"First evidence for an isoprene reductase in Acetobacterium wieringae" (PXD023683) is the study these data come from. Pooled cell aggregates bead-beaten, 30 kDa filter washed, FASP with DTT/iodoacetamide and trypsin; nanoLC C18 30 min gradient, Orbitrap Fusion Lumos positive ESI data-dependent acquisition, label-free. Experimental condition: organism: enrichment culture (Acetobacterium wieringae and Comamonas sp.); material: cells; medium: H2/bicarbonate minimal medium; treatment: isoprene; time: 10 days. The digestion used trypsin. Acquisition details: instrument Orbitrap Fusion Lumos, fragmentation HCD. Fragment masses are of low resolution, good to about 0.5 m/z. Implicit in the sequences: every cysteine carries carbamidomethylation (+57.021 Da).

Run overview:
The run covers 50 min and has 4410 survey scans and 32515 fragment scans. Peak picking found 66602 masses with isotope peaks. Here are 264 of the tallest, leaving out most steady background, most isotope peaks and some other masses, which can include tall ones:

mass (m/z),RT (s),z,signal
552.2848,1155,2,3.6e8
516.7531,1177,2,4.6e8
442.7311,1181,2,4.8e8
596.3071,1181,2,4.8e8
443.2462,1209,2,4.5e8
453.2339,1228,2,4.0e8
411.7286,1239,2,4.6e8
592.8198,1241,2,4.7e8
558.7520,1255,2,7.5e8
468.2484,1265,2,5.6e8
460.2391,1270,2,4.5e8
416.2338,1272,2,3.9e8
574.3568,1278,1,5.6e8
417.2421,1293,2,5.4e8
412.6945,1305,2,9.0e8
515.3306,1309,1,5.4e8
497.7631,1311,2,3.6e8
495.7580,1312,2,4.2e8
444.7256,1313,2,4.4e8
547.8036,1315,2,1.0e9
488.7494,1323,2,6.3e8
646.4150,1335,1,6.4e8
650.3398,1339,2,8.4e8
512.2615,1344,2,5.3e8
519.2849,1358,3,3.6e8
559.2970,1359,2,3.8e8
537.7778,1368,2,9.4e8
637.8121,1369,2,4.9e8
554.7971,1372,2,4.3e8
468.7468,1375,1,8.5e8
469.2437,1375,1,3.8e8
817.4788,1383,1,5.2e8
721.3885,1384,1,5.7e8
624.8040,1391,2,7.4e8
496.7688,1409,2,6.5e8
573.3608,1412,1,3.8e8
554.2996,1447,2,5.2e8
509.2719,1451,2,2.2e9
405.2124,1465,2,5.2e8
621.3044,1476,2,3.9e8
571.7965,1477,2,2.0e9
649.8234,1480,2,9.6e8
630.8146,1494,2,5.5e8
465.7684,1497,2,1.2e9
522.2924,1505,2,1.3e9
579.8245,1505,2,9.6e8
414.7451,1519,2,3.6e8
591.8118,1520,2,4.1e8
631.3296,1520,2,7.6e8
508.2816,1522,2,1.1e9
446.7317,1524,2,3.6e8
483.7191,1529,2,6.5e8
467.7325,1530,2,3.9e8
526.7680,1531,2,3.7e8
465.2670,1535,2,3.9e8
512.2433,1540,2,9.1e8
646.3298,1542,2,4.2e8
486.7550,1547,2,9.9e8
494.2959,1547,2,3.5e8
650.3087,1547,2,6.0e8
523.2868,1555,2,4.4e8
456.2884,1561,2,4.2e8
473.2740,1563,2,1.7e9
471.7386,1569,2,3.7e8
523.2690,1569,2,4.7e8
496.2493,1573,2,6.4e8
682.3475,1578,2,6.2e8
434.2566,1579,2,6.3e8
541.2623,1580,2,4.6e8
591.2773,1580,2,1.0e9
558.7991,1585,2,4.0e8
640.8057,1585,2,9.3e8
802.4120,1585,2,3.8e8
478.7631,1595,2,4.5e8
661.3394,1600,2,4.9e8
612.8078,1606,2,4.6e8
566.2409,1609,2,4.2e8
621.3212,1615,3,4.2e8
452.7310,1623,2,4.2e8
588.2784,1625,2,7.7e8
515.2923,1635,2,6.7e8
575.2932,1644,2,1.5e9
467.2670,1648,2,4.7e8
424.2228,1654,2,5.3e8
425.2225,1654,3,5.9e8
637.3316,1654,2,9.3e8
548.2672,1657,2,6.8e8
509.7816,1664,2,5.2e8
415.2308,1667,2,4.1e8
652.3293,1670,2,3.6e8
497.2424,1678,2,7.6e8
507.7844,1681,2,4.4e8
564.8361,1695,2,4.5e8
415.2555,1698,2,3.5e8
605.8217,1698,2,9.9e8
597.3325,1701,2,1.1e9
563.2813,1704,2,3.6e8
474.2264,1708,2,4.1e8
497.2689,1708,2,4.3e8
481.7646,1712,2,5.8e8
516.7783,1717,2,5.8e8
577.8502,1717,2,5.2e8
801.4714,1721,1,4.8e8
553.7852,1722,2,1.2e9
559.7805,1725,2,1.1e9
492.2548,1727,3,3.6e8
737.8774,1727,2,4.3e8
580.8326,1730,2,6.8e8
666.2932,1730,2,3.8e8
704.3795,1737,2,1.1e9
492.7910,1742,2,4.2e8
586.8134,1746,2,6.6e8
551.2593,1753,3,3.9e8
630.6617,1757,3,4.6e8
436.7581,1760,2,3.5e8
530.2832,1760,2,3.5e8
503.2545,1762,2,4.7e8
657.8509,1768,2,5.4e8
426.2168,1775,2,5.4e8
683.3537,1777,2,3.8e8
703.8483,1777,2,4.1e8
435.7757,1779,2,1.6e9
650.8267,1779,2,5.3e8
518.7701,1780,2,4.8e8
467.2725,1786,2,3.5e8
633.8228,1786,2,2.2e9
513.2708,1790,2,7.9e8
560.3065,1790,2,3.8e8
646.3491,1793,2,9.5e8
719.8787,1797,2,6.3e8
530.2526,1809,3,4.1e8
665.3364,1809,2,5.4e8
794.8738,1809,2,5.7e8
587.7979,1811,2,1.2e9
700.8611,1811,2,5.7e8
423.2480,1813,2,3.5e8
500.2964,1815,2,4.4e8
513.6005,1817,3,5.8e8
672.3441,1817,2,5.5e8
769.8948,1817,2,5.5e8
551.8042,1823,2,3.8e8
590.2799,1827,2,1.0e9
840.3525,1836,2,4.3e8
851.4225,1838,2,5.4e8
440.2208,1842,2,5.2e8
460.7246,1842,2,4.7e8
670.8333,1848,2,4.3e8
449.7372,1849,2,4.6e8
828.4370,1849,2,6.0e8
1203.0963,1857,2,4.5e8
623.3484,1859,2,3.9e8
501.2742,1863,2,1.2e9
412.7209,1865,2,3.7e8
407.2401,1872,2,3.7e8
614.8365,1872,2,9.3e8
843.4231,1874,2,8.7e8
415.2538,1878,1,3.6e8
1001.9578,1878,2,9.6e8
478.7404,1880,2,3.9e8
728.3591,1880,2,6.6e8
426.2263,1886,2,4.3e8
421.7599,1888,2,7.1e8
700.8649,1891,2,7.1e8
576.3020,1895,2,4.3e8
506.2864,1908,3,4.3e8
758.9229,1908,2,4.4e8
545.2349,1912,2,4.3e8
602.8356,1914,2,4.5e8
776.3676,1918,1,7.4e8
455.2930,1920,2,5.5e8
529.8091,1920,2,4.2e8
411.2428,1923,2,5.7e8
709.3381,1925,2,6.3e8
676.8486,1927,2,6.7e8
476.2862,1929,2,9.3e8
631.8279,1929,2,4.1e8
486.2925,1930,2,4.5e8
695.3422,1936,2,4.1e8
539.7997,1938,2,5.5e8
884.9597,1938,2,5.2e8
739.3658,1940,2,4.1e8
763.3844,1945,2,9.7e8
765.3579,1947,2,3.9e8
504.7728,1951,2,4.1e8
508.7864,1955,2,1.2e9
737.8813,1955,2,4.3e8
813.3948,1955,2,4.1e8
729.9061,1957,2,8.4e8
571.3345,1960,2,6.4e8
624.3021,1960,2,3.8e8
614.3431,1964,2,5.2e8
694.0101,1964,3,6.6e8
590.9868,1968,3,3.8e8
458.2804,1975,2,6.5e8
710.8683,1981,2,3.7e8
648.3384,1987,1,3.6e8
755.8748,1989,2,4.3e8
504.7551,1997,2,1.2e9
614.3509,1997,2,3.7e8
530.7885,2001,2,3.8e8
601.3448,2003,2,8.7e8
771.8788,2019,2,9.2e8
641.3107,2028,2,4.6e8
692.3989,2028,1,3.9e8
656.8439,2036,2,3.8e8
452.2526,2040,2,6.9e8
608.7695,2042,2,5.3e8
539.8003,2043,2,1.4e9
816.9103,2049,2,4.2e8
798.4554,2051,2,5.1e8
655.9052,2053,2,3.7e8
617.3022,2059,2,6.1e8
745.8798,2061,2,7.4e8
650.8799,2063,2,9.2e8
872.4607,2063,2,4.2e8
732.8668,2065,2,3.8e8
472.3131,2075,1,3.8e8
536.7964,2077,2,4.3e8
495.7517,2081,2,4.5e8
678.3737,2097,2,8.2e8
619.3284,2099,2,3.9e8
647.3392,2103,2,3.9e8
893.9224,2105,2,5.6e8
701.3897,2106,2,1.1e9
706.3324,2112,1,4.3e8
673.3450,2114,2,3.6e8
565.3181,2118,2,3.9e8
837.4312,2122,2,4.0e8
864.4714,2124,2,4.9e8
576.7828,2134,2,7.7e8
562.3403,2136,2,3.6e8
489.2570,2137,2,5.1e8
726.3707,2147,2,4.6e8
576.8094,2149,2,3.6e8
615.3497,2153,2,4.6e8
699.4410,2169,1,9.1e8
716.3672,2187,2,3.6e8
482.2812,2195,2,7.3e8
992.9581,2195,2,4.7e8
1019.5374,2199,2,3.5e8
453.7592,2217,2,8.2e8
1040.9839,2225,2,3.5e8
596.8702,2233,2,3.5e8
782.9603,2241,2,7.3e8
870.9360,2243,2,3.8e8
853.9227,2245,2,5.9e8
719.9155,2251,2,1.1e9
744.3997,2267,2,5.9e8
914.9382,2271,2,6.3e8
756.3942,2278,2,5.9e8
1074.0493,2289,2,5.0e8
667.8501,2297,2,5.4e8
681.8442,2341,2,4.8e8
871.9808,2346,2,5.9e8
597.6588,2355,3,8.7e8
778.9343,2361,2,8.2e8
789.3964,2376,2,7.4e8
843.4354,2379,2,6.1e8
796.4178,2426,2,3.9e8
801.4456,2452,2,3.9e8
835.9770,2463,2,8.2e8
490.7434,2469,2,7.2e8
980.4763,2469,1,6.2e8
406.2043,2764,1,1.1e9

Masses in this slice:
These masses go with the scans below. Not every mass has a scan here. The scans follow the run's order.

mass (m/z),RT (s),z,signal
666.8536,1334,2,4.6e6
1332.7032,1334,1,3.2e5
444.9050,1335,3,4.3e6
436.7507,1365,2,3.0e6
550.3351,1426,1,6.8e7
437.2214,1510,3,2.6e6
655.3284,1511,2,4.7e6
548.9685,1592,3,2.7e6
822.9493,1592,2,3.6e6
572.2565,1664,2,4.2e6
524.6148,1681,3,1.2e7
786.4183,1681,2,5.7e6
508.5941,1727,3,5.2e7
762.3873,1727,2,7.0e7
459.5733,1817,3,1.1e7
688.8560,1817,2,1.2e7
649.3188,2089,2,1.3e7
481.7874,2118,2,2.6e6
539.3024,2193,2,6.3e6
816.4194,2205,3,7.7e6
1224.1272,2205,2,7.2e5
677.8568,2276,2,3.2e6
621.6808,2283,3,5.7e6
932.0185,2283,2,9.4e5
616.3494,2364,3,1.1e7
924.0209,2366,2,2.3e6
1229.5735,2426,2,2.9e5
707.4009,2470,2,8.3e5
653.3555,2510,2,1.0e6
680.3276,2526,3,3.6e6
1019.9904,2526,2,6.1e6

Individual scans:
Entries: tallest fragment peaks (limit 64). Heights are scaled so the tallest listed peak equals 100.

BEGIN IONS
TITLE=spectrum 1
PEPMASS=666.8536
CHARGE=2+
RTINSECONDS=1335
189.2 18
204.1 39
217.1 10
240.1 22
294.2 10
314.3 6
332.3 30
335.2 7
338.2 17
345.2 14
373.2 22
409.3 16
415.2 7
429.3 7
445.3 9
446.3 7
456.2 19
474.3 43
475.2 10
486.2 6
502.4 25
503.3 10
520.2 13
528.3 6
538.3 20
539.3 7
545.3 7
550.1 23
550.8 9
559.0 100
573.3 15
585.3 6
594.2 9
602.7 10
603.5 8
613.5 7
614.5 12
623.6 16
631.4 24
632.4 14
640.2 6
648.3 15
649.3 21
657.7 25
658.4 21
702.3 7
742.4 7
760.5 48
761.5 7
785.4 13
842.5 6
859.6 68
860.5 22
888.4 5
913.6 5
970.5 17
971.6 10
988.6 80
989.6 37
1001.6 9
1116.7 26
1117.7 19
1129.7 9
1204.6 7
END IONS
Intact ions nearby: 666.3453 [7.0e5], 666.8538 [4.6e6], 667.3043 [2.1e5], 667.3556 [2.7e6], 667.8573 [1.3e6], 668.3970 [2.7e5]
Assignments:
ion	m/z
a2	189.2
y2	204.1
b2	217.1
y3-H2O	314.3
y3	332.3
b3	345.2
y4	445.3
b4-H2O	456.2
b4	474.3
b4 isotope	475.2
y5	502.4
y5 isotope	503.3
a5	545.3
y10²⁺	559.0
b5	573.3
y6-H2O	613.5
y11²⁺	623.6
y6	631.4
precursor-H2O²⁺	657.7
b6	702.3
y7-H2O	742.4
y7	760.5
y7 isotope	761.5
y8-NH3	842.5
y8	859.6
y8 isotope	860.5
b8	888.4
y9-H2O	970.5
y9-H2O isotope	971.6
y9	988.6
y9 isotope	989.6
b9	1001.6
y10	1116.7
y10 isotope	1117.7
b10	1129.7
Leading candidate: SEKEVEEGLKGK 0.99

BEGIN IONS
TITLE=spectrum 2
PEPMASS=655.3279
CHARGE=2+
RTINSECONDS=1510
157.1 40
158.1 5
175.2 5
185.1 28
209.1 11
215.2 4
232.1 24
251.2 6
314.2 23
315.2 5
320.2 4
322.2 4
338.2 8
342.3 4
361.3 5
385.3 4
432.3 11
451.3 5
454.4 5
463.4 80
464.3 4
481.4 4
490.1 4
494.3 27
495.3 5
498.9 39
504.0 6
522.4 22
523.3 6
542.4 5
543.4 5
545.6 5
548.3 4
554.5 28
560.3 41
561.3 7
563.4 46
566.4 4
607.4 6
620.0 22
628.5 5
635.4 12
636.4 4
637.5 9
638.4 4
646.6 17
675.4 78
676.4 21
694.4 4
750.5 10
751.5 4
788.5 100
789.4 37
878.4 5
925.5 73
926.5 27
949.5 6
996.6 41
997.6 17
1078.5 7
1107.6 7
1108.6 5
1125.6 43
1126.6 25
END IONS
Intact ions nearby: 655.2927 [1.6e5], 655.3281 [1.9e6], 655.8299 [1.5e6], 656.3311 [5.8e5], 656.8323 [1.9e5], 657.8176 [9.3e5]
Assignments:
ion	m/z
a2 or y1-H2O	157.1
y1	175.2
b2	185.1
y2-NH3	215.2
y2	232.1
b3	314.2
y6²⁺	338.2
y3	361.3
b4	385.3
y4	432.3
y8²⁺	463.4
a5	494.3
y9²⁺	498.9
b5	522.4
b5 isotope	523.3
y5-H2O	542.4
y5-NH3	543.4
y10-H2O²⁺	554.5
y5	560.3
y5 isotope	561.3
y10²⁺	563.4
y11²⁺	620.0
b6	635.4
b6 isotope	636.4
precursor-H2O²⁺	646.6
y6	675.4
y6 isotope	676.4
b7	750.5
b7 isotope	751.5
y7	788.5
y7 isotope	789.4
b8	878.4
y8	925.5
y8 isotope	926.5
b9	949.5
y9	996.6
y9 isotope	997.6
b10	1078.5
y10	1125.6
y10 isotope	1126.6
Leading candidate: AIEAHLDQAEGR 0.99

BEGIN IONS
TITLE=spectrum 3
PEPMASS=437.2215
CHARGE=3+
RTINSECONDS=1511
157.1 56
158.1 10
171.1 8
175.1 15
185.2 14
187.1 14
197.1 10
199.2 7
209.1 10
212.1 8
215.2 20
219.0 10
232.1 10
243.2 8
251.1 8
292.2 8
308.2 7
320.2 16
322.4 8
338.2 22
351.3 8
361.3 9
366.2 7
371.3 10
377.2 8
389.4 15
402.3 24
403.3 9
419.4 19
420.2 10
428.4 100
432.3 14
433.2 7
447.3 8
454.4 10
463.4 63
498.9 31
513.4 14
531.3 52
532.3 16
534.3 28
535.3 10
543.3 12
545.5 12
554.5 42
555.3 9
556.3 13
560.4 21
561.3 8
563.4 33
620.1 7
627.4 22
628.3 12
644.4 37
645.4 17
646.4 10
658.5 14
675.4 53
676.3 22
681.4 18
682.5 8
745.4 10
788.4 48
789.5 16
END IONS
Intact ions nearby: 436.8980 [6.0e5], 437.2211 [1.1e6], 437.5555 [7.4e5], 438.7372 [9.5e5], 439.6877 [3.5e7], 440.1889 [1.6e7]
The same neutral mass as scan 2, at another charge and at about the same time. Recurring here: scan 2's y5, y6, y6²⁺, y7, y8²⁺, y9²⁺, y10²⁺ and y11²⁺.
Assignments:
ion	m/z
a2 or y1-H2O	157.1
y1	175.1
b2	185.2
y2-NH3	215.2
y2	232.1
y6²⁺	338.2
y3	361.3
y4	432.3
y8²⁺	463.4
y9²⁺	498.9
y5-NH3	543.3
y5	560.4
y5 isotope	561.3
y10²⁺	563.4
y11²⁺	620.1
y6	675.4
y6 isotope	676.3
y7	788.4
y7 isotope	789.5
Leading candidate: AIEAHLDQAEGR 0.99

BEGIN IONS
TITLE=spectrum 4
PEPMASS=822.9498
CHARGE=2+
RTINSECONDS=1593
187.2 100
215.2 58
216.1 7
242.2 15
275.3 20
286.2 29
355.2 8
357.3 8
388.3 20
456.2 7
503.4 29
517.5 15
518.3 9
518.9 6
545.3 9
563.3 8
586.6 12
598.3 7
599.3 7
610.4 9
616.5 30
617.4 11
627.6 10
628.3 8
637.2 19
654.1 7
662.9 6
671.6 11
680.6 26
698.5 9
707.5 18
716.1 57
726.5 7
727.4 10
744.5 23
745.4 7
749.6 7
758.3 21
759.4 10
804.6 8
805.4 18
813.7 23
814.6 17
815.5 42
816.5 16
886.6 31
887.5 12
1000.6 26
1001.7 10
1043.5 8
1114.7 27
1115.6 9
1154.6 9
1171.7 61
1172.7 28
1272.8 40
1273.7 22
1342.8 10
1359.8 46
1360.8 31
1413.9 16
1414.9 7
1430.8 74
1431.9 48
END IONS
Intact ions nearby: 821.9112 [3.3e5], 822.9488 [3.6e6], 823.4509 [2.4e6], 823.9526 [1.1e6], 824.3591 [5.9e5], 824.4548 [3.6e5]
Assignments:
ion	m/z
a2	187.2
b2	215.2
y2	275.3
b3	286.2
b4-H2O	355.2
y3	388.3
b5-H2O	456.2
y4	503.4
y11²⁺	586.6
y5-H2O	598.3
y5-NH3	599.3
y5	616.5
y12²⁺	637.2
y13-H2O²⁺	671.6
y13²⁺	680.6
y14²⁺	716.1
y6-H2O	726.5
y6-NH3	727.4
y6	744.5
y6 isotope	745.4
y7	815.5
y7 isotope	816.5
y8	886.6
y8 isotope	887.5
y9	1000.6
y9 isotope	1001.7
y10	1114.7
y10 isotope	1115.6
y11-NH3	1154.6
y11	1171.7
y11 isotope	1172.7
y12	1272.8
y12 isotope	1273.7
y13-NH3 or a14	1342.8
y13	1359.8
y13 isotope	1360.8
y14	1430.8
y14 isotope	1431.9
Leading candidate: TIASTGNNAAQLDIKK 0.99

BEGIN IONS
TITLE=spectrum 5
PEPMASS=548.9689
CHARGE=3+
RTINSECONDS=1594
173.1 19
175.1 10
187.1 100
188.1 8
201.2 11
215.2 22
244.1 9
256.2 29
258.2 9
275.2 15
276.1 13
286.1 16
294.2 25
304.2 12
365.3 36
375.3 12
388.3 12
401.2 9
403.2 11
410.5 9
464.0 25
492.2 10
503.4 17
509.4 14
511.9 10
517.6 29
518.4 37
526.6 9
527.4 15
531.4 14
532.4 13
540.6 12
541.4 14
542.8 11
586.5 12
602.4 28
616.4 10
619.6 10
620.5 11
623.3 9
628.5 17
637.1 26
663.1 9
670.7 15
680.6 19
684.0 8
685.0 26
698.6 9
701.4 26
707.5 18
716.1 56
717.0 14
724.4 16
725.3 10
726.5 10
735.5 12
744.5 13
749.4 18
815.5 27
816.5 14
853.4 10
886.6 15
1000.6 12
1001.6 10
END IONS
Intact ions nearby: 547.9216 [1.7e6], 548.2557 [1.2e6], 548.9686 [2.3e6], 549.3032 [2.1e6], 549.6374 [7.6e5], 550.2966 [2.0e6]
Same neutral mass as scan 4, at another charge and at about the same time. Shared peaks include scan 4's y6, y7, y8, y9, y11²⁺, y12²⁺, y13²⁺ and y14²⁺.
Assignments:
ion	m/z
a2	187.1
b2	215.2
y2	275.2
b3	286.1
y3	388.3
y4	503.4
b6	531.4
y11²⁺	586.5
y5	616.4
b13-H2O²⁺	620.5
y12²⁺	637.1
y13²⁺	680.6
y14²⁺	716.1
y6	744.5
y7	815.5
y7 isotope	816.5
y8	886.6
y9	1000.6
Leading candidate: TIASTGNNAAQLDIKK 0.99

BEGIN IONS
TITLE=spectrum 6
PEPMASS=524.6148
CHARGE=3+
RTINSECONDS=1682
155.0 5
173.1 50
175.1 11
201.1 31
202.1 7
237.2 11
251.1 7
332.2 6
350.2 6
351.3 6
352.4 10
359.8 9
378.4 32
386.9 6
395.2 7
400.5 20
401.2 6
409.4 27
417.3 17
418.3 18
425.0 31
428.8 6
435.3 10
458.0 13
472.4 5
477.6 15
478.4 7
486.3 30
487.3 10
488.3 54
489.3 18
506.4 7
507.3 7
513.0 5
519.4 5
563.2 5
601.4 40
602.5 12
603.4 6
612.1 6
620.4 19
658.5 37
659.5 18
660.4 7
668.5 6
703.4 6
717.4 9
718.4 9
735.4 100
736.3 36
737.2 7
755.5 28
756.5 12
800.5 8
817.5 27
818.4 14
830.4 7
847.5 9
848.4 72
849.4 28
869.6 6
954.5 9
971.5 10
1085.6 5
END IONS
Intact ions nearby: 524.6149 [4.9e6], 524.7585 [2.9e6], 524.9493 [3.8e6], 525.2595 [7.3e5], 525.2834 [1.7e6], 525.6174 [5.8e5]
Assignments:
ion	m/z
y1	175.1
b2	237.2
b3-H2O	332.2
b3	350.2
b6²⁺	352.4
y7²⁺	378.4
b7-H2O²⁺	400.5
b7²⁺	409.4
y3	417.3
y8²⁺	435.3
b8²⁺	458.0
b9²⁺	486.3
y4	488.3
y4 isotope	489.3
y5	601.4
y5 isotope	602.5
y11²⁺	612.1
y6	658.5
y6 isotope	659.5
y12²⁺	668.5
b6	703.4
y7	755.5
y7 isotope	756.5
b7-NH3	800.5
b7	817.5
b7 isotope	818.4
y8	869.6
b9-NH3	954.5
b9	971.5
y10	1085.6
Leading candidate: VHLHTDNPGLALER 0.99

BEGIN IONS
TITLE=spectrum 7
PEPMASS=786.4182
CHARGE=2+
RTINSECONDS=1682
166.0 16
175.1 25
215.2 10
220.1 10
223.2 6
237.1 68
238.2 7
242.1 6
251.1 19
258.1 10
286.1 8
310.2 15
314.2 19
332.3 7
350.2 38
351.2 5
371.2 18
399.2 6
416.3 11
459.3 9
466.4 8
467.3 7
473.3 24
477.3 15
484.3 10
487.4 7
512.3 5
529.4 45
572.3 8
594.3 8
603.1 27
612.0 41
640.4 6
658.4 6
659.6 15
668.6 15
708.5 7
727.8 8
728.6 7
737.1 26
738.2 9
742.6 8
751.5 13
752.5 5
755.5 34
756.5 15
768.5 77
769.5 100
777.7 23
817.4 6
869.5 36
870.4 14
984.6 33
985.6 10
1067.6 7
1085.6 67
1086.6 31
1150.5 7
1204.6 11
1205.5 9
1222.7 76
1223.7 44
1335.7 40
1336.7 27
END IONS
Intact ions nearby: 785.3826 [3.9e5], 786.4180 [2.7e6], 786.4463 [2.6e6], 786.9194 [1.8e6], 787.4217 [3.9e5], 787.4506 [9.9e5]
Same neutral mass as scan 6, at another charge and at about the same time. The peaks in common include that scan's b7, y1, y6, y7, y8, y10, y11²⁺ and y12²⁺.
Assignments:
ion	m/z
y1	175.1
b2-NH3	220.1
b2	237.1
y2-H2O	286.1
b3-H2O	332.3
b3	350.2
b3 isotope	351.2
y3-H2O	399.2
a4	459.3
b4	487.4
y11²⁺	612.0
y6-H2O	640.4
y6	658.4
y12-H2O²⁺	659.6
y12²⁺	668.6
y13²⁺	737.1
y7	755.5
y7 isotope	756.5
precursor-H2O²⁺	777.7
b7	817.4
y8	869.5
y8 isotope	870.4
y9	984.6
y9 isotope	985.6
y10	1085.6
y10 isotope	1086.6
y11-H2O	1204.6
y11-H2O isotope	1205.5
y11	1222.7
y11 isotope	1223.7
y12	1335.7
y12 isotope	1336.7
Leading candidate: VHLHTDNPGLALER 0.99

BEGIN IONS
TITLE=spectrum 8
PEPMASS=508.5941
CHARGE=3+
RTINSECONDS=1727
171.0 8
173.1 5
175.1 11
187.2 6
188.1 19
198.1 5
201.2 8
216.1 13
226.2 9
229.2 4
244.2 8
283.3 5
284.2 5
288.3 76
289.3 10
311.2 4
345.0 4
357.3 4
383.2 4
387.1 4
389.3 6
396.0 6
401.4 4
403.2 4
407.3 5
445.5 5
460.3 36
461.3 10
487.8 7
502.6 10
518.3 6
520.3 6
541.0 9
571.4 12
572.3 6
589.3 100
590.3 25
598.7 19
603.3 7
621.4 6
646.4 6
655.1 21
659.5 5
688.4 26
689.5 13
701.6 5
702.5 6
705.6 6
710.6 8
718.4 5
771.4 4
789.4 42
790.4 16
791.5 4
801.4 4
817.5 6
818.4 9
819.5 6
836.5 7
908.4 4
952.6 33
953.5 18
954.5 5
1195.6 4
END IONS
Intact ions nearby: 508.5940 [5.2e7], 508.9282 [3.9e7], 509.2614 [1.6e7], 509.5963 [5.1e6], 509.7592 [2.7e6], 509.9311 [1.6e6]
Assignments:
ion	m/z
y1	175.1
a2	188.1
b2-H2O	198.1
b2	216.1
y2	288.3
b3-H2O	311.2
y3	403.2
y4	460.3
y4 isotope	461.3
precursor-H2O³⁺	502.6
y9²⁺	541.0
y5-H2O	571.4
y5	589.3
y5 isotope	590.3
y10²⁺	598.7
y11²⁺	655.1
y6	688.4
y6 isotope	689.5
y12²⁺	705.6
b6-NH3	718.4
y7-H2O	771.4
y7	789.4
y7 isotope	790.4
b7-H2O	818.4
b7	836.5
y8	952.6
y8 isotope	953.5
y10	1195.6
Leading candidate: NTIDKYTVEGDLR 0.99

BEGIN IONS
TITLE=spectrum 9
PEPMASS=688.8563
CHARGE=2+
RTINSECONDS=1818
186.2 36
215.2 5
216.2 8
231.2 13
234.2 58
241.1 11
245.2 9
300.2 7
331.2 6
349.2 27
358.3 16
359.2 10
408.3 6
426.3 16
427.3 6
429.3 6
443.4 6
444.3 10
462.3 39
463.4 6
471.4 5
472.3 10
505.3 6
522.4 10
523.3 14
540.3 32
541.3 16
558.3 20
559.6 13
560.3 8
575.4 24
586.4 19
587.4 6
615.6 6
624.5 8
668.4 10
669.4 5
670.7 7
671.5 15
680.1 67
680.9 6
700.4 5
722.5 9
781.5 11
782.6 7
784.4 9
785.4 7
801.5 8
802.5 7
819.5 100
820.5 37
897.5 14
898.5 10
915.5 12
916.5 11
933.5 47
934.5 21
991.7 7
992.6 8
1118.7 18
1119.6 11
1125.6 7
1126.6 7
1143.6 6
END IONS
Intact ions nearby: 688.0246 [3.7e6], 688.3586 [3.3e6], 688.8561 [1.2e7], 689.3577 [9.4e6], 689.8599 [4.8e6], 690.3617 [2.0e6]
Assignments:
ion	m/z
y2-H2O	216.2
a2	231.2
y2	234.2
b2-H2O	241.1
y3-H2O	331.2
y3	349.2
b4-H2O	426.3
b4 or y4-H2O	444.3
y4	462.3
y4 isotope	463.4
y9-H2O²⁺	522.4
b5-H2O	540.3
b5	558.3
y5	575.4
y11²⁺	624.5
precursor-H2O²⁺	680.1
y6	722.5
b7-H2O	784.4
y7-H2O	801.5
y7	819.5
y7 isotope	820.5
b8-H2O	897.5
b8	915.5
y8	933.5
y8 isotope	934.5
y10	1118.7
y10 isotope	1119.6
b10-H2O	1125.6
b10	1143.6
Leading candidate: EEGKNPFILDSK 0.99

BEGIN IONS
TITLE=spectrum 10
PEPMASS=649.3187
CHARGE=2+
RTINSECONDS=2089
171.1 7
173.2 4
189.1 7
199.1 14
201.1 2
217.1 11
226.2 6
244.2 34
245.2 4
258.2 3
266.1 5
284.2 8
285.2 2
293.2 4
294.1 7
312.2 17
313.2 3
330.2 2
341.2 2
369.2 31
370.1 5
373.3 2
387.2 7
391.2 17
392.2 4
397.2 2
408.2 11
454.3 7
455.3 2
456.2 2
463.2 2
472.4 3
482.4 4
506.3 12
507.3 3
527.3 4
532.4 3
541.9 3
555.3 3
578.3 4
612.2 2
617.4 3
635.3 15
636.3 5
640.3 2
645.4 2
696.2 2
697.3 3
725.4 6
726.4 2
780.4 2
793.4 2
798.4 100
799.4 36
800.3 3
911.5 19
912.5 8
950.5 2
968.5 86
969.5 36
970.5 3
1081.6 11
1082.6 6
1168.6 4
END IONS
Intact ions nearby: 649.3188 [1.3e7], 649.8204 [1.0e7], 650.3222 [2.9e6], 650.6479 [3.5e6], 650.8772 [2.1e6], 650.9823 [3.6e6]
Assignments:
ion	m/z
a2	189.1
b2-H2O	199.1
b2	217.1
y2-H2O	226.2
y2	244.2
b3-H2O	312.2
b3	330.2
b4-H2O	369.2
b4-H2O isotope	370.1
y3-H2O	373.3
b4	387.2
y3	391.2
y3 isotope	392.2
y7²⁺	456.2
a5	472.4
b5-H2O	482.4
y4	506.3
y4 isotope	507.3
y5-H2O	617.4
y5	635.3
y5 isotope	636.3
b6-H2O	645.4
y6-H2O	780.4
y6	798.4
y6 isotope	799.4
y7	911.5
y7 isotope	912.5
y8-H2O	950.5
y8	968.5
y8 isotope	969.5
y9	1081.6
y9 isotope	1082.6
y10	1168.6
Leading candidate: ESIGIYEDFPK 0.99

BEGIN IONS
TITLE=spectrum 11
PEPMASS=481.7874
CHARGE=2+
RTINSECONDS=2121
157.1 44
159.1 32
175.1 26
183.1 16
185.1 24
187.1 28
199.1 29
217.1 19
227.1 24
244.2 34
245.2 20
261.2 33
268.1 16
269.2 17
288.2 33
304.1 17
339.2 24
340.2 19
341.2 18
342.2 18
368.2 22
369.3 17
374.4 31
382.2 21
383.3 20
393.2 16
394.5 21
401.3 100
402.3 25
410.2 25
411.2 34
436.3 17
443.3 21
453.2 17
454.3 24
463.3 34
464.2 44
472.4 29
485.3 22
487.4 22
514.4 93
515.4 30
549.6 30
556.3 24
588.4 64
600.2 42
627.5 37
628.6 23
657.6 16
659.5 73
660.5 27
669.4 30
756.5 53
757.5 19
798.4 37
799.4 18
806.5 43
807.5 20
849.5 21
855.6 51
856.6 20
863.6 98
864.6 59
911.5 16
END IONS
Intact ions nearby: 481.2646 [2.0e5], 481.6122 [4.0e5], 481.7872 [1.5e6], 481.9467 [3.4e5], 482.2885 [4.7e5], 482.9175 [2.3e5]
Assignments:
ion	m/z
b2	157.1
y4²⁺ or y2-NH3	244.2
y2	261.2
b3	304.1
y3	374.4
y4	487.4
y5	588.4
y6	659.5
y6 isotope	660.5
y7	806.5
y7 isotope	807.5
y8	863.6
y8 isotope	864.6
Leading candidate: VGFATLLNK 0.99

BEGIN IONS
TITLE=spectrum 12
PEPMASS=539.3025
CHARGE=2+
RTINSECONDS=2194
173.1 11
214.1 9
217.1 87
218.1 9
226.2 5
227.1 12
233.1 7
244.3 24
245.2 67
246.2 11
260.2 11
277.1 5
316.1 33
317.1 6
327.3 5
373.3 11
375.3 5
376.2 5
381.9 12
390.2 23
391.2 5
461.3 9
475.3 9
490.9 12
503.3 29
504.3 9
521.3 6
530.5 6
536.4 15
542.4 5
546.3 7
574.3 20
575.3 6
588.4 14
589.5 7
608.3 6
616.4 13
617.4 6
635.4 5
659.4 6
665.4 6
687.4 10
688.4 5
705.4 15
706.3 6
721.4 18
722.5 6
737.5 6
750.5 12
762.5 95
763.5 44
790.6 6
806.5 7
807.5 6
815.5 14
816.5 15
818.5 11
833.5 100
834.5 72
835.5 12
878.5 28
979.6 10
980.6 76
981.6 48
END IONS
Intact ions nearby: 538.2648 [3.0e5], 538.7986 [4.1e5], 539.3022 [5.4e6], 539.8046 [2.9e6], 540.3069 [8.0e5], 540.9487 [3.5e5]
Assignments:
ion	m/z
a2	217.1
b2-H2O	227.1
b2	245.2
y2	260.2
b3	316.1
y3	373.3
y6²⁺	381.9
y8²⁺	490.9
precursor-H2O²⁺	530.5
y4	536.4
b5	542.4
y5	665.4
b6-H2O	687.4
b6	705.4
b6 isotope	706.3
y6	762.5
y6 isotope	763.5
y7-H2O	815.5
y7-NH3	816.5
b7	818.5
y7	833.5
y8	980.6
y8 isotope	981.6
Leading candidate: PFAPEYLLK 0.99

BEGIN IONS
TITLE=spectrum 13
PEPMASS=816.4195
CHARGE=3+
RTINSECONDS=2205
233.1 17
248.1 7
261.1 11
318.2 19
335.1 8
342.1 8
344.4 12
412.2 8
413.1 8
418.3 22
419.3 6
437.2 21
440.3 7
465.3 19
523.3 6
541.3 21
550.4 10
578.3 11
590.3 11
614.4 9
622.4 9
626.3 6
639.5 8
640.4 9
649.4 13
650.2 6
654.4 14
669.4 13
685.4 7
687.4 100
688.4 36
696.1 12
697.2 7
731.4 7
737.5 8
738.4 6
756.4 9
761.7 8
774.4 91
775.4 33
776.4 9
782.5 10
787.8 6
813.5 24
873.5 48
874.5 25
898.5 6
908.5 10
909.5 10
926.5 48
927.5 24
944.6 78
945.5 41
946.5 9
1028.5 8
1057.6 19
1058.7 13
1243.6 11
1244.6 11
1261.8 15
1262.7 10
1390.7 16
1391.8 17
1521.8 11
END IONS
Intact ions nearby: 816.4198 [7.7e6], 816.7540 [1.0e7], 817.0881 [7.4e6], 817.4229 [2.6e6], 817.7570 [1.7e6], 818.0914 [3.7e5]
Assignments:
ion	m/z
y2	248.1
y7²⁺ or y3-NH3	344.4
y4	418.3
y4 isotope	419.3
y9²⁺	437.2
y6	590.3
b6	614.4
b12²⁺ or y13-H2O²⁺	622.4
y7-H2O	669.4
b7	685.4
y7	687.4
y7 isotope	688.4
b13²⁺	696.1
y8-H2O	756.4
y15²⁺	761.7
y8	774.4
y8 isotope	775.4
b15²⁺	787.8
b8	813.5
y9	873.5
y9 isotope	874.5
a9	898.5
b9-H2O or y18-H2O²⁺	908.5
b9	926.5
y10	944.6
y10 isotope	945.5
y11	1057.6
y11 isotope	1058.7
b12	1243.6
y13	1261.8
y13 isotope	1262.7
b13	1390.7
b13 isotope	1391.8
y15	1521.8
Leading candidate: GSKPDEAQIPYGFIAVSPGDGLTK 0.99

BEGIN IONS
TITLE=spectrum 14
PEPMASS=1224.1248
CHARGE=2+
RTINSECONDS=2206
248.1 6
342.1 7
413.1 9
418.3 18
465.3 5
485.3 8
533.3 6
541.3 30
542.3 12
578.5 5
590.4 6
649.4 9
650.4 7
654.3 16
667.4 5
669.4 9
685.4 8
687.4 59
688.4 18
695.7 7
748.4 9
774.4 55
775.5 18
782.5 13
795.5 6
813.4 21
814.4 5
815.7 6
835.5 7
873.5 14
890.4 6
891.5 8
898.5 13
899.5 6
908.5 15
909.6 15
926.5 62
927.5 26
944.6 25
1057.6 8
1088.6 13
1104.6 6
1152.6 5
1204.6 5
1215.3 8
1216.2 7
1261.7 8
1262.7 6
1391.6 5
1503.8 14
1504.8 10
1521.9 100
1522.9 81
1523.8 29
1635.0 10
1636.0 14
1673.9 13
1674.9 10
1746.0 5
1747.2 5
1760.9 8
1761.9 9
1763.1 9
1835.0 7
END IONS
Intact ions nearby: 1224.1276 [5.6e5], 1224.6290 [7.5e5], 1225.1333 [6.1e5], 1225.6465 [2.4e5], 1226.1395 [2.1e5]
Same neutral mass as scan 13, at another charge and at about the same time. Shared peaks include scan 13's y6, y7, y8, y9, y10, y11, y13 and y15.
Assignments:
ion	m/z
y2	248.1
a4	342.1
y4	418.3
b5	485.3
y5	533.3
y6	590.4
b7-H2O	667.4
y7-H2O	669.4
b7	685.4
y7	687.4
y7 isotope	688.4
y8	774.4
y8 isotope	775.5
b8-H2O	795.5
b8	813.4
b8 isotope	814.4
y9	873.5
a9	898.5
b9-H2O	908.5
b9	926.5
y10	944.6
y11	1057.6
y12	1204.6
precursor-H2O²⁺	1215.3
y13	1261.7
y13 isotope	1262.7
b14	1503.8
y15	1521.9
y15 isotope	1522.9
y16	1635.0
b16	1673.9
b16 isotope	1674.9
y17-NH3	1746.0
y17-NH3 isotope	1747.2
b17	1760.9
b17 isotope	1761.9
Leading candidate: GSKPDEAQIPYGFIAVSPGDGLTK 0.99

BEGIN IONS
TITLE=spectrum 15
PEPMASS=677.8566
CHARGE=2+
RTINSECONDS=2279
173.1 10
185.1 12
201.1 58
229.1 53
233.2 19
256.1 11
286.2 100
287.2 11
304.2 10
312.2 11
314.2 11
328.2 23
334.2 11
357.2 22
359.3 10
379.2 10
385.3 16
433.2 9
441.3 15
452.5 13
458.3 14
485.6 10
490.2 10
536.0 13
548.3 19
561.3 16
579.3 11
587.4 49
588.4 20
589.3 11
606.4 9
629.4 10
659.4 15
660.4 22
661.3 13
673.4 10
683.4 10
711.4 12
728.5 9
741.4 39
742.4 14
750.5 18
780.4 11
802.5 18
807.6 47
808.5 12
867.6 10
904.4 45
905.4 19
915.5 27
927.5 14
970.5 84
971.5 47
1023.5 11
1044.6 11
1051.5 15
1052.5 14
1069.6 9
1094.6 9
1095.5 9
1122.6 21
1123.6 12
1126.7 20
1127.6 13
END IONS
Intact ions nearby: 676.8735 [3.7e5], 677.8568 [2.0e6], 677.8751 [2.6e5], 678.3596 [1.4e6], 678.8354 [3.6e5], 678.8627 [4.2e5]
Assignments:
ion	m/z
a2	201.1
b2	229.1
b3	286.2
a4	357.2
y3	359.3
b4	385.3
y4	490.2
b5	548.3
y5	587.4
y5 isotope	588.4
y6	750.5
y7	807.6
y7 isotope	808.5
y8	970.5
y8 isotope	971.5
y9	1069.6
y10	1126.7
y10 isotope	1127.6
Leading candidate: DLGVYGYPMVIK 0.99

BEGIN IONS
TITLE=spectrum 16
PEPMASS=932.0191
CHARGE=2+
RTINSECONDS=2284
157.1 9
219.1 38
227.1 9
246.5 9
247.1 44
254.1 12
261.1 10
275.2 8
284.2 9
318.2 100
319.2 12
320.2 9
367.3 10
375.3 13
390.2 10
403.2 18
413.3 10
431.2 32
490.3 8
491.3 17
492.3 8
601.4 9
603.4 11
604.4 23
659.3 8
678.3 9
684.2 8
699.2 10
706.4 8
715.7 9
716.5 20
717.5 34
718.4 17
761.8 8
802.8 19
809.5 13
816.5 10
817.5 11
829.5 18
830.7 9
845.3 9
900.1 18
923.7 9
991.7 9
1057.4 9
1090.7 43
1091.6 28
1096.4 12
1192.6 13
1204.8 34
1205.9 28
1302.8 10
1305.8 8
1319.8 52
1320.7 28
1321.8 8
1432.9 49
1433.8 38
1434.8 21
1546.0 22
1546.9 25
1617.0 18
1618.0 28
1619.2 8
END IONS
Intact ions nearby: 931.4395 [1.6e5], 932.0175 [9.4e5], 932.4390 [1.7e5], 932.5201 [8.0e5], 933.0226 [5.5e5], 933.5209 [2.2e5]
Assignments:
ion	m/z
a2	219.1
b2	247.1
y2	275.2
b3	318.2
y3	390.2
a4	403.2
b4-H2O	413.3
b4	431.2
y4	491.3
y5	604.4
b6	659.3
y6	717.5
y6 isotope	718.4
y14²⁺	809.5
y9	1090.7
y9 isotope	1091.6
y10	1204.8
y10 isotope	1205.9
y11	1319.8
y11 isotope	1320.7
y12	1432.9
y12 isotope	1433.8
y13	1546.0
y13 isotope	1546.9
y14	1617.0
Leading candidate: M[Oxidation]VAILDNPYILITDKK 0.99

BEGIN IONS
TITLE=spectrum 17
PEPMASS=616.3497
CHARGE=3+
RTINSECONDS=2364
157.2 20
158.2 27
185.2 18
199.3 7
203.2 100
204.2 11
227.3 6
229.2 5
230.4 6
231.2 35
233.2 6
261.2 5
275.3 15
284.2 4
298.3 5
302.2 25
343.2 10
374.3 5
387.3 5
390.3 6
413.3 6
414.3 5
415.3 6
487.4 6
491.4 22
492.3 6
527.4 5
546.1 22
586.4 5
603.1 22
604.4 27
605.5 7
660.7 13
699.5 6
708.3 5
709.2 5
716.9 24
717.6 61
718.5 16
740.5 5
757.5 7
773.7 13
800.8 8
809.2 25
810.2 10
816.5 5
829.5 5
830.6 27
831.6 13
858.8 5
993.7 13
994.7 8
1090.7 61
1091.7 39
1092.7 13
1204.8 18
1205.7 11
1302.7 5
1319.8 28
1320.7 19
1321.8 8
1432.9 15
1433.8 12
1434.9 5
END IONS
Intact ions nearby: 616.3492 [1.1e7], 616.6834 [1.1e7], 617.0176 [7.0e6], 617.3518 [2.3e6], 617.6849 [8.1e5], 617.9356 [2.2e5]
Against scan 16, the neutral mass is about 16.00 Da lighter. Recurring here: scan 16's y4, y5, y6, y9, y10, y11, y12 and y14²⁺. Shifted by that mass: that scan's b2 to 231.2, b3 to 302.2, b4 to 415.3.
Assignments:
ion	m/z
a2	203.2
b2	231.2
y2	275.3
b3-H2O	284.2
b3	302.2
a4	387.3
y3	390.3
b4	415.3
y4	491.4
y4 isotope	492.3
y9²⁺	546.1
y5-H2O	586.4
y10²⁺	603.1
y5	604.4
y5 isotope	605.5
y11²⁺	660.7
y6-H2O	699.5
y12²⁺	716.9
y6	717.6
y6 isotope	718.5
b7-NH3	740.5
b7	757.5
y13²⁺	773.7
y14²⁺	809.2
y7	830.6
y7 isotope	831.6
y15²⁺	858.8
y8	993.7
y8 isotope	994.7
y9	1090.7
y9 isotope	1091.7
y10	1204.8
y10 isotope	1205.7
y11-NH3	1302.7
y11	1319.8
y11 isotope	1320.7
y12	1432.9
y12 isotope	1433.8
Leading candidate: MVAILDNPYILITDKK 0.99

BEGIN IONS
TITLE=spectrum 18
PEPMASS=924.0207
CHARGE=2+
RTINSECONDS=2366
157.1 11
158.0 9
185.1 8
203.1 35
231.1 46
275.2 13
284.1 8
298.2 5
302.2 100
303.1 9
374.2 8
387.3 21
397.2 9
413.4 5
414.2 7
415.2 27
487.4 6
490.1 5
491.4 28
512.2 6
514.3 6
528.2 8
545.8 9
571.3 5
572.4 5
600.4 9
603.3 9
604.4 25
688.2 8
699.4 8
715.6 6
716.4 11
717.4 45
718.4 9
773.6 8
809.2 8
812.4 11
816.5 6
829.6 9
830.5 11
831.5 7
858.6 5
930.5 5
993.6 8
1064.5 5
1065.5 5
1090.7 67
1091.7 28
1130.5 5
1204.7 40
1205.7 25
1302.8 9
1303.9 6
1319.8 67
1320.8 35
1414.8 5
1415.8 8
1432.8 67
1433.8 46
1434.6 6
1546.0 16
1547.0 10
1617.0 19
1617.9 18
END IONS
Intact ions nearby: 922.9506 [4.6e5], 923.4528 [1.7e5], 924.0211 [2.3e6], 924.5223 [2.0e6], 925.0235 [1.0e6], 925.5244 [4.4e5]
The same neutral mass as scan 17, in a different charge state and at about the same time. Recurring here: scan 17's y9²⁺, y10, y10²⁺, y11, y12, y13²⁺, y14²⁺ and y15²⁺.
Assignments:
ion	m/z
a2	203.1
b2	231.1
y2	275.2
b3-H2O	284.1
b3	302.2
a4	387.3
b4-H2O	397.2
b4	415.2
y4	491.4
b5	528.2
y9²⁺	545.8
y10²⁺	603.3
y5	604.4
y6-H2O	699.4
y6	717.4
y6 isotope	718.4
y13²⁺	773.6
y14²⁺	809.2
y7	830.5
y7 isotope	831.5
y15²⁺	858.6
y8	993.6
y9	1090.7
y9 isotope	1091.7
b10	1130.5
y10	1204.7
y10 isotope	1205.7
y11-NH3	1302.8
y11-NH3 isotope	1303.9
y11	1319.8
y11 isotope	1320.8
y12-H2O	1414.8
y12-NH3	1415.8
y12	1432.8
y12 isotope	1433.8
y13	1546.0
y13 isotope	1547.0
y14	1617.0
y14 isotope	1617.9
Leading candidate: MVAILDNPYILITDKK 0.99

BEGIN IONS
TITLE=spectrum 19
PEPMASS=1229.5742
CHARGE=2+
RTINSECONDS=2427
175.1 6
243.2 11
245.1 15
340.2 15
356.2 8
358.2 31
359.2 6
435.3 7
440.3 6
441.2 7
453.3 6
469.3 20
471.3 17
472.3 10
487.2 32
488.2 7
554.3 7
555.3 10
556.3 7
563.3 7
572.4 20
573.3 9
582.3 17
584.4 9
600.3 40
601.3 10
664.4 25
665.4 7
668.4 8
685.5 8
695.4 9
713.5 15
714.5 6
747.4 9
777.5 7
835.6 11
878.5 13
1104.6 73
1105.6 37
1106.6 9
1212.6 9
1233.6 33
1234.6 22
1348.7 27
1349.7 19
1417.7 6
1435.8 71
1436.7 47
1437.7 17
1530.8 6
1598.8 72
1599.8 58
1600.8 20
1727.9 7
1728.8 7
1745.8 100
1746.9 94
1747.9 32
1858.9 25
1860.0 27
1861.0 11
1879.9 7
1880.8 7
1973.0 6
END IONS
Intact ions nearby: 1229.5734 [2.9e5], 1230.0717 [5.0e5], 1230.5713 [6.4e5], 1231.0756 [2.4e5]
Assignments:
ion	m/z
y1	175.1
b2	243.2
b3-H2O	340.2
b3	358.2
b3 isotope	359.2
y3	435.3
b4-H2O	469.3
b4	487.2
b4 isotope	488.2
y4	563.3
a5	572.4
b5-H2O	582.3
b5	600.3
b5 isotope	601.3
y5	664.4
y5 isotope	665.4
a6	685.5
b6-H2O	695.4
b6	713.5
b6 isotope	714.5
y6	777.5
y7	878.5
y9	1104.6
y9 isotope	1105.6
y10	1233.6
y10 isotope	1234.6
y11	1348.7
y11 isotope	1349.7
y12-H2O	1417.7
y12	1435.8
y12 isotope	1436.7
y13	1598.8
y13 isotope	1599.8
y14-H2O	1727.9
y14	1745.8
y14 isotope	1746.9
y15	1858.9
y15 isotope	1860.0
Leading candidate: ELDELIFYSDEPETITQMER 0.99

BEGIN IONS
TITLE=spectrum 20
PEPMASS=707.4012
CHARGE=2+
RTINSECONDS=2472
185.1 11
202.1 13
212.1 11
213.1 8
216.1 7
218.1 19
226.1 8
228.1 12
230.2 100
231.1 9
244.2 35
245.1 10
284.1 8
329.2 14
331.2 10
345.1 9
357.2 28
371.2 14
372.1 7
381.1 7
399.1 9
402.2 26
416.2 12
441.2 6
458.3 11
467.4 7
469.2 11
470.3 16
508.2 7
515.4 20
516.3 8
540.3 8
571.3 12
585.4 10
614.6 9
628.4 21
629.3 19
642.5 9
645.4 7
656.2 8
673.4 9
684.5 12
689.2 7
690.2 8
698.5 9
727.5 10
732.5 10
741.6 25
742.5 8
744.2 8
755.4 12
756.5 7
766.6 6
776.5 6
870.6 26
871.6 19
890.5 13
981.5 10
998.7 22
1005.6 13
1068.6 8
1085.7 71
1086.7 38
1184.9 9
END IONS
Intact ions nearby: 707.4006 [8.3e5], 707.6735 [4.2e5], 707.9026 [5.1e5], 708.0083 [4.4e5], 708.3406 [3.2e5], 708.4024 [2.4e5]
Assignments:
ion	m/z
a2	202.1
b2-H2O	212.1
y2	218.1
b2	230.2
b3	329.2
y3	331.2
y7²⁺	371.2
b4-NH3	399.1
y4	402.2
b4	416.2
y5	515.4
y6	628.4
a6	645.4
b6-NH3	656.2
b6	673.4
precursor-H2O²⁺	698.5
y7	741.6
y7 isotope	742.5
y8	870.6
y8 isotope	871.6
y9	998.7
y10-NH3	1068.6
y10	1085.7
y10 isotope	1086.7
y11	1184.9
Leading candidate: DNVSQEILIAIAK 0.99

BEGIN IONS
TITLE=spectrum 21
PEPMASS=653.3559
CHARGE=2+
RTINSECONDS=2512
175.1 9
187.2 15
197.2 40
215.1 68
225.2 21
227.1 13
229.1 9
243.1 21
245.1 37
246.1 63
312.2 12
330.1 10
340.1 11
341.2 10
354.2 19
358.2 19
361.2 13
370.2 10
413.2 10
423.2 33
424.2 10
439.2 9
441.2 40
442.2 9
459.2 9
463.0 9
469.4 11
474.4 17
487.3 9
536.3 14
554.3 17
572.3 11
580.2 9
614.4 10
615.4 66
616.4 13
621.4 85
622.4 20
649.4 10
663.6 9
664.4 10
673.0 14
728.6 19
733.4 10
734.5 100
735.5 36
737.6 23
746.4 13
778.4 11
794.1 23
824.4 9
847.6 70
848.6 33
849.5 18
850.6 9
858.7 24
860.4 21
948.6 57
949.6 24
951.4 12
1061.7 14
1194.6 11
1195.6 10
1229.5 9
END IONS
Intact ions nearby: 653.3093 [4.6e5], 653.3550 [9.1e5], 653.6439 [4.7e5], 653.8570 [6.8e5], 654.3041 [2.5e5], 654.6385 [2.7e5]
Assignments:
ion	m/z
y1	175.1
b2-H2O	227.1
y2-NH3	229.1
b2	245.1
y2	246.1
a3	330.1
b3-H2O	340.1
b3	358.2
y3	361.2
b4-H2O	441.2
b4-H2O isotope	442.2
b4	459.2
y4	474.4
b5-H2O	554.3
b5	572.3
y5	621.4
y5 isotope	622.4
y6	734.5
y6 isotope	735.5
y7	847.6
y7 isotope	848.6
y8	948.6
y8 isotope	949.6
y9	1061.7
Leading candidate: EDLTLIFLDAR 0.99

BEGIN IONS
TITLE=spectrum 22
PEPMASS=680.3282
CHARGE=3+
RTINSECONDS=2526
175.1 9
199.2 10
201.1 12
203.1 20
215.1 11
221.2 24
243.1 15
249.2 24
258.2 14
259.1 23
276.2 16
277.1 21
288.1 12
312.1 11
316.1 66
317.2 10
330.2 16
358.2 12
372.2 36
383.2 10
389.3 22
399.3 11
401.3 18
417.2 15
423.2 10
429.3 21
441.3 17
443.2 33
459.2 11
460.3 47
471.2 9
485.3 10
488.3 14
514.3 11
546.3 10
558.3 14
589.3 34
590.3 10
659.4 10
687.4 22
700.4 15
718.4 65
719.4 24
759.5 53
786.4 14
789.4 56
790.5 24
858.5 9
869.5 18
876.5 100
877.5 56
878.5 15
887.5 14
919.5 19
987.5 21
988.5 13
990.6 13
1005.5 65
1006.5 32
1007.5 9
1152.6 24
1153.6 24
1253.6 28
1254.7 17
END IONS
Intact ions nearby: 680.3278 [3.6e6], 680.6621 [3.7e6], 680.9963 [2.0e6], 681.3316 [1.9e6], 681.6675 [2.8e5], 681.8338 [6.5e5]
Assignments:
ion	m/z
a2	175.1
b2	203.1
y2-H2O	258.2
y2	276.2
a3	288.1
b3	316.1
y3	389.3
a4	401.3
b4	429.3
y4	460.3
b5	558.3
y5	589.3
y5 isotope	590.3
a6	659.4
b6	687.4
y6-H2O	700.4
y6	718.4
y6 isotope	719.4
b7	786.4
y7	789.4
y8-H2O	858.5
b8-H2O	869.5
y8	876.5
y8 isotope	877.5
b8	887.5
y9-H2O	987.5
y9-H2O isotope	988.5
y9	1005.5
y9 isotope	1006.5
y10	1152.6
y11	1253.6
y11 isotope	1254.7
Leading candidate: SDLIEEVTFESAEEALEK 0.99

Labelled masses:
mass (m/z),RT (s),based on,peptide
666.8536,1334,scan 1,SEKEVEEGLKGK
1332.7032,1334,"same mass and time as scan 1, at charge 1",SEKEVEEGLKGK
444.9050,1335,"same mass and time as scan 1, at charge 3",SEKEVEEGLKGK
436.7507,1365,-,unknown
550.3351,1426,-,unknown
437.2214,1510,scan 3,AIEAHLDQAEGR
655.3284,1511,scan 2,AIEAHLDQAEGR
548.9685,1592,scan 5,TIASTGNNAAQLDIKK
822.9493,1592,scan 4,TIASTGNNAAQLDIKK
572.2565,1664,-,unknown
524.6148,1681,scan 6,VHLHTDNPGLALER
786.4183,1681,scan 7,VHLHTDNPGLALER
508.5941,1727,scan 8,NTIDKYTVEGDLR
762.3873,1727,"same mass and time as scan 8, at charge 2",NTIDKYTVEGDLR
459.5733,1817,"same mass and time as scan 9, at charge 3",EEGKNPFILDSK
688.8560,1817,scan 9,EEGKNPFILDSK
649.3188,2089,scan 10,ESIGIYEDFPK
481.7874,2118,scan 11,VGFATLLNK
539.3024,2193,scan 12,PFAPEYLLK
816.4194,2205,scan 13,GSKPDEAQIPYGFIAVSPGDGLTK
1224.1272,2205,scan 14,GSKPDEAQIPYGFIAVSPGDGLTK
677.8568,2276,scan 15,DLGVYGYPMVIK
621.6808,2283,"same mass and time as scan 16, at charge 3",M[Oxidation]VAILDNPYILITDKK
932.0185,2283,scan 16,M[Oxidation]VAILDNPYILITDKK
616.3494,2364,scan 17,MVAILDNPYILITDKK
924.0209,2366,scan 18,MVAILDNPYILITDKK
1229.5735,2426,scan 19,ELDELIFYSDEPETITQMER
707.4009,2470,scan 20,DNVSQEILIAIAK
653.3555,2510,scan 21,EDLTLIFLDAR
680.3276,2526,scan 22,SDLIEEVTFESAEEALEK
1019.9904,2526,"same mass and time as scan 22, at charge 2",SDLIEEVTFESAEEALEK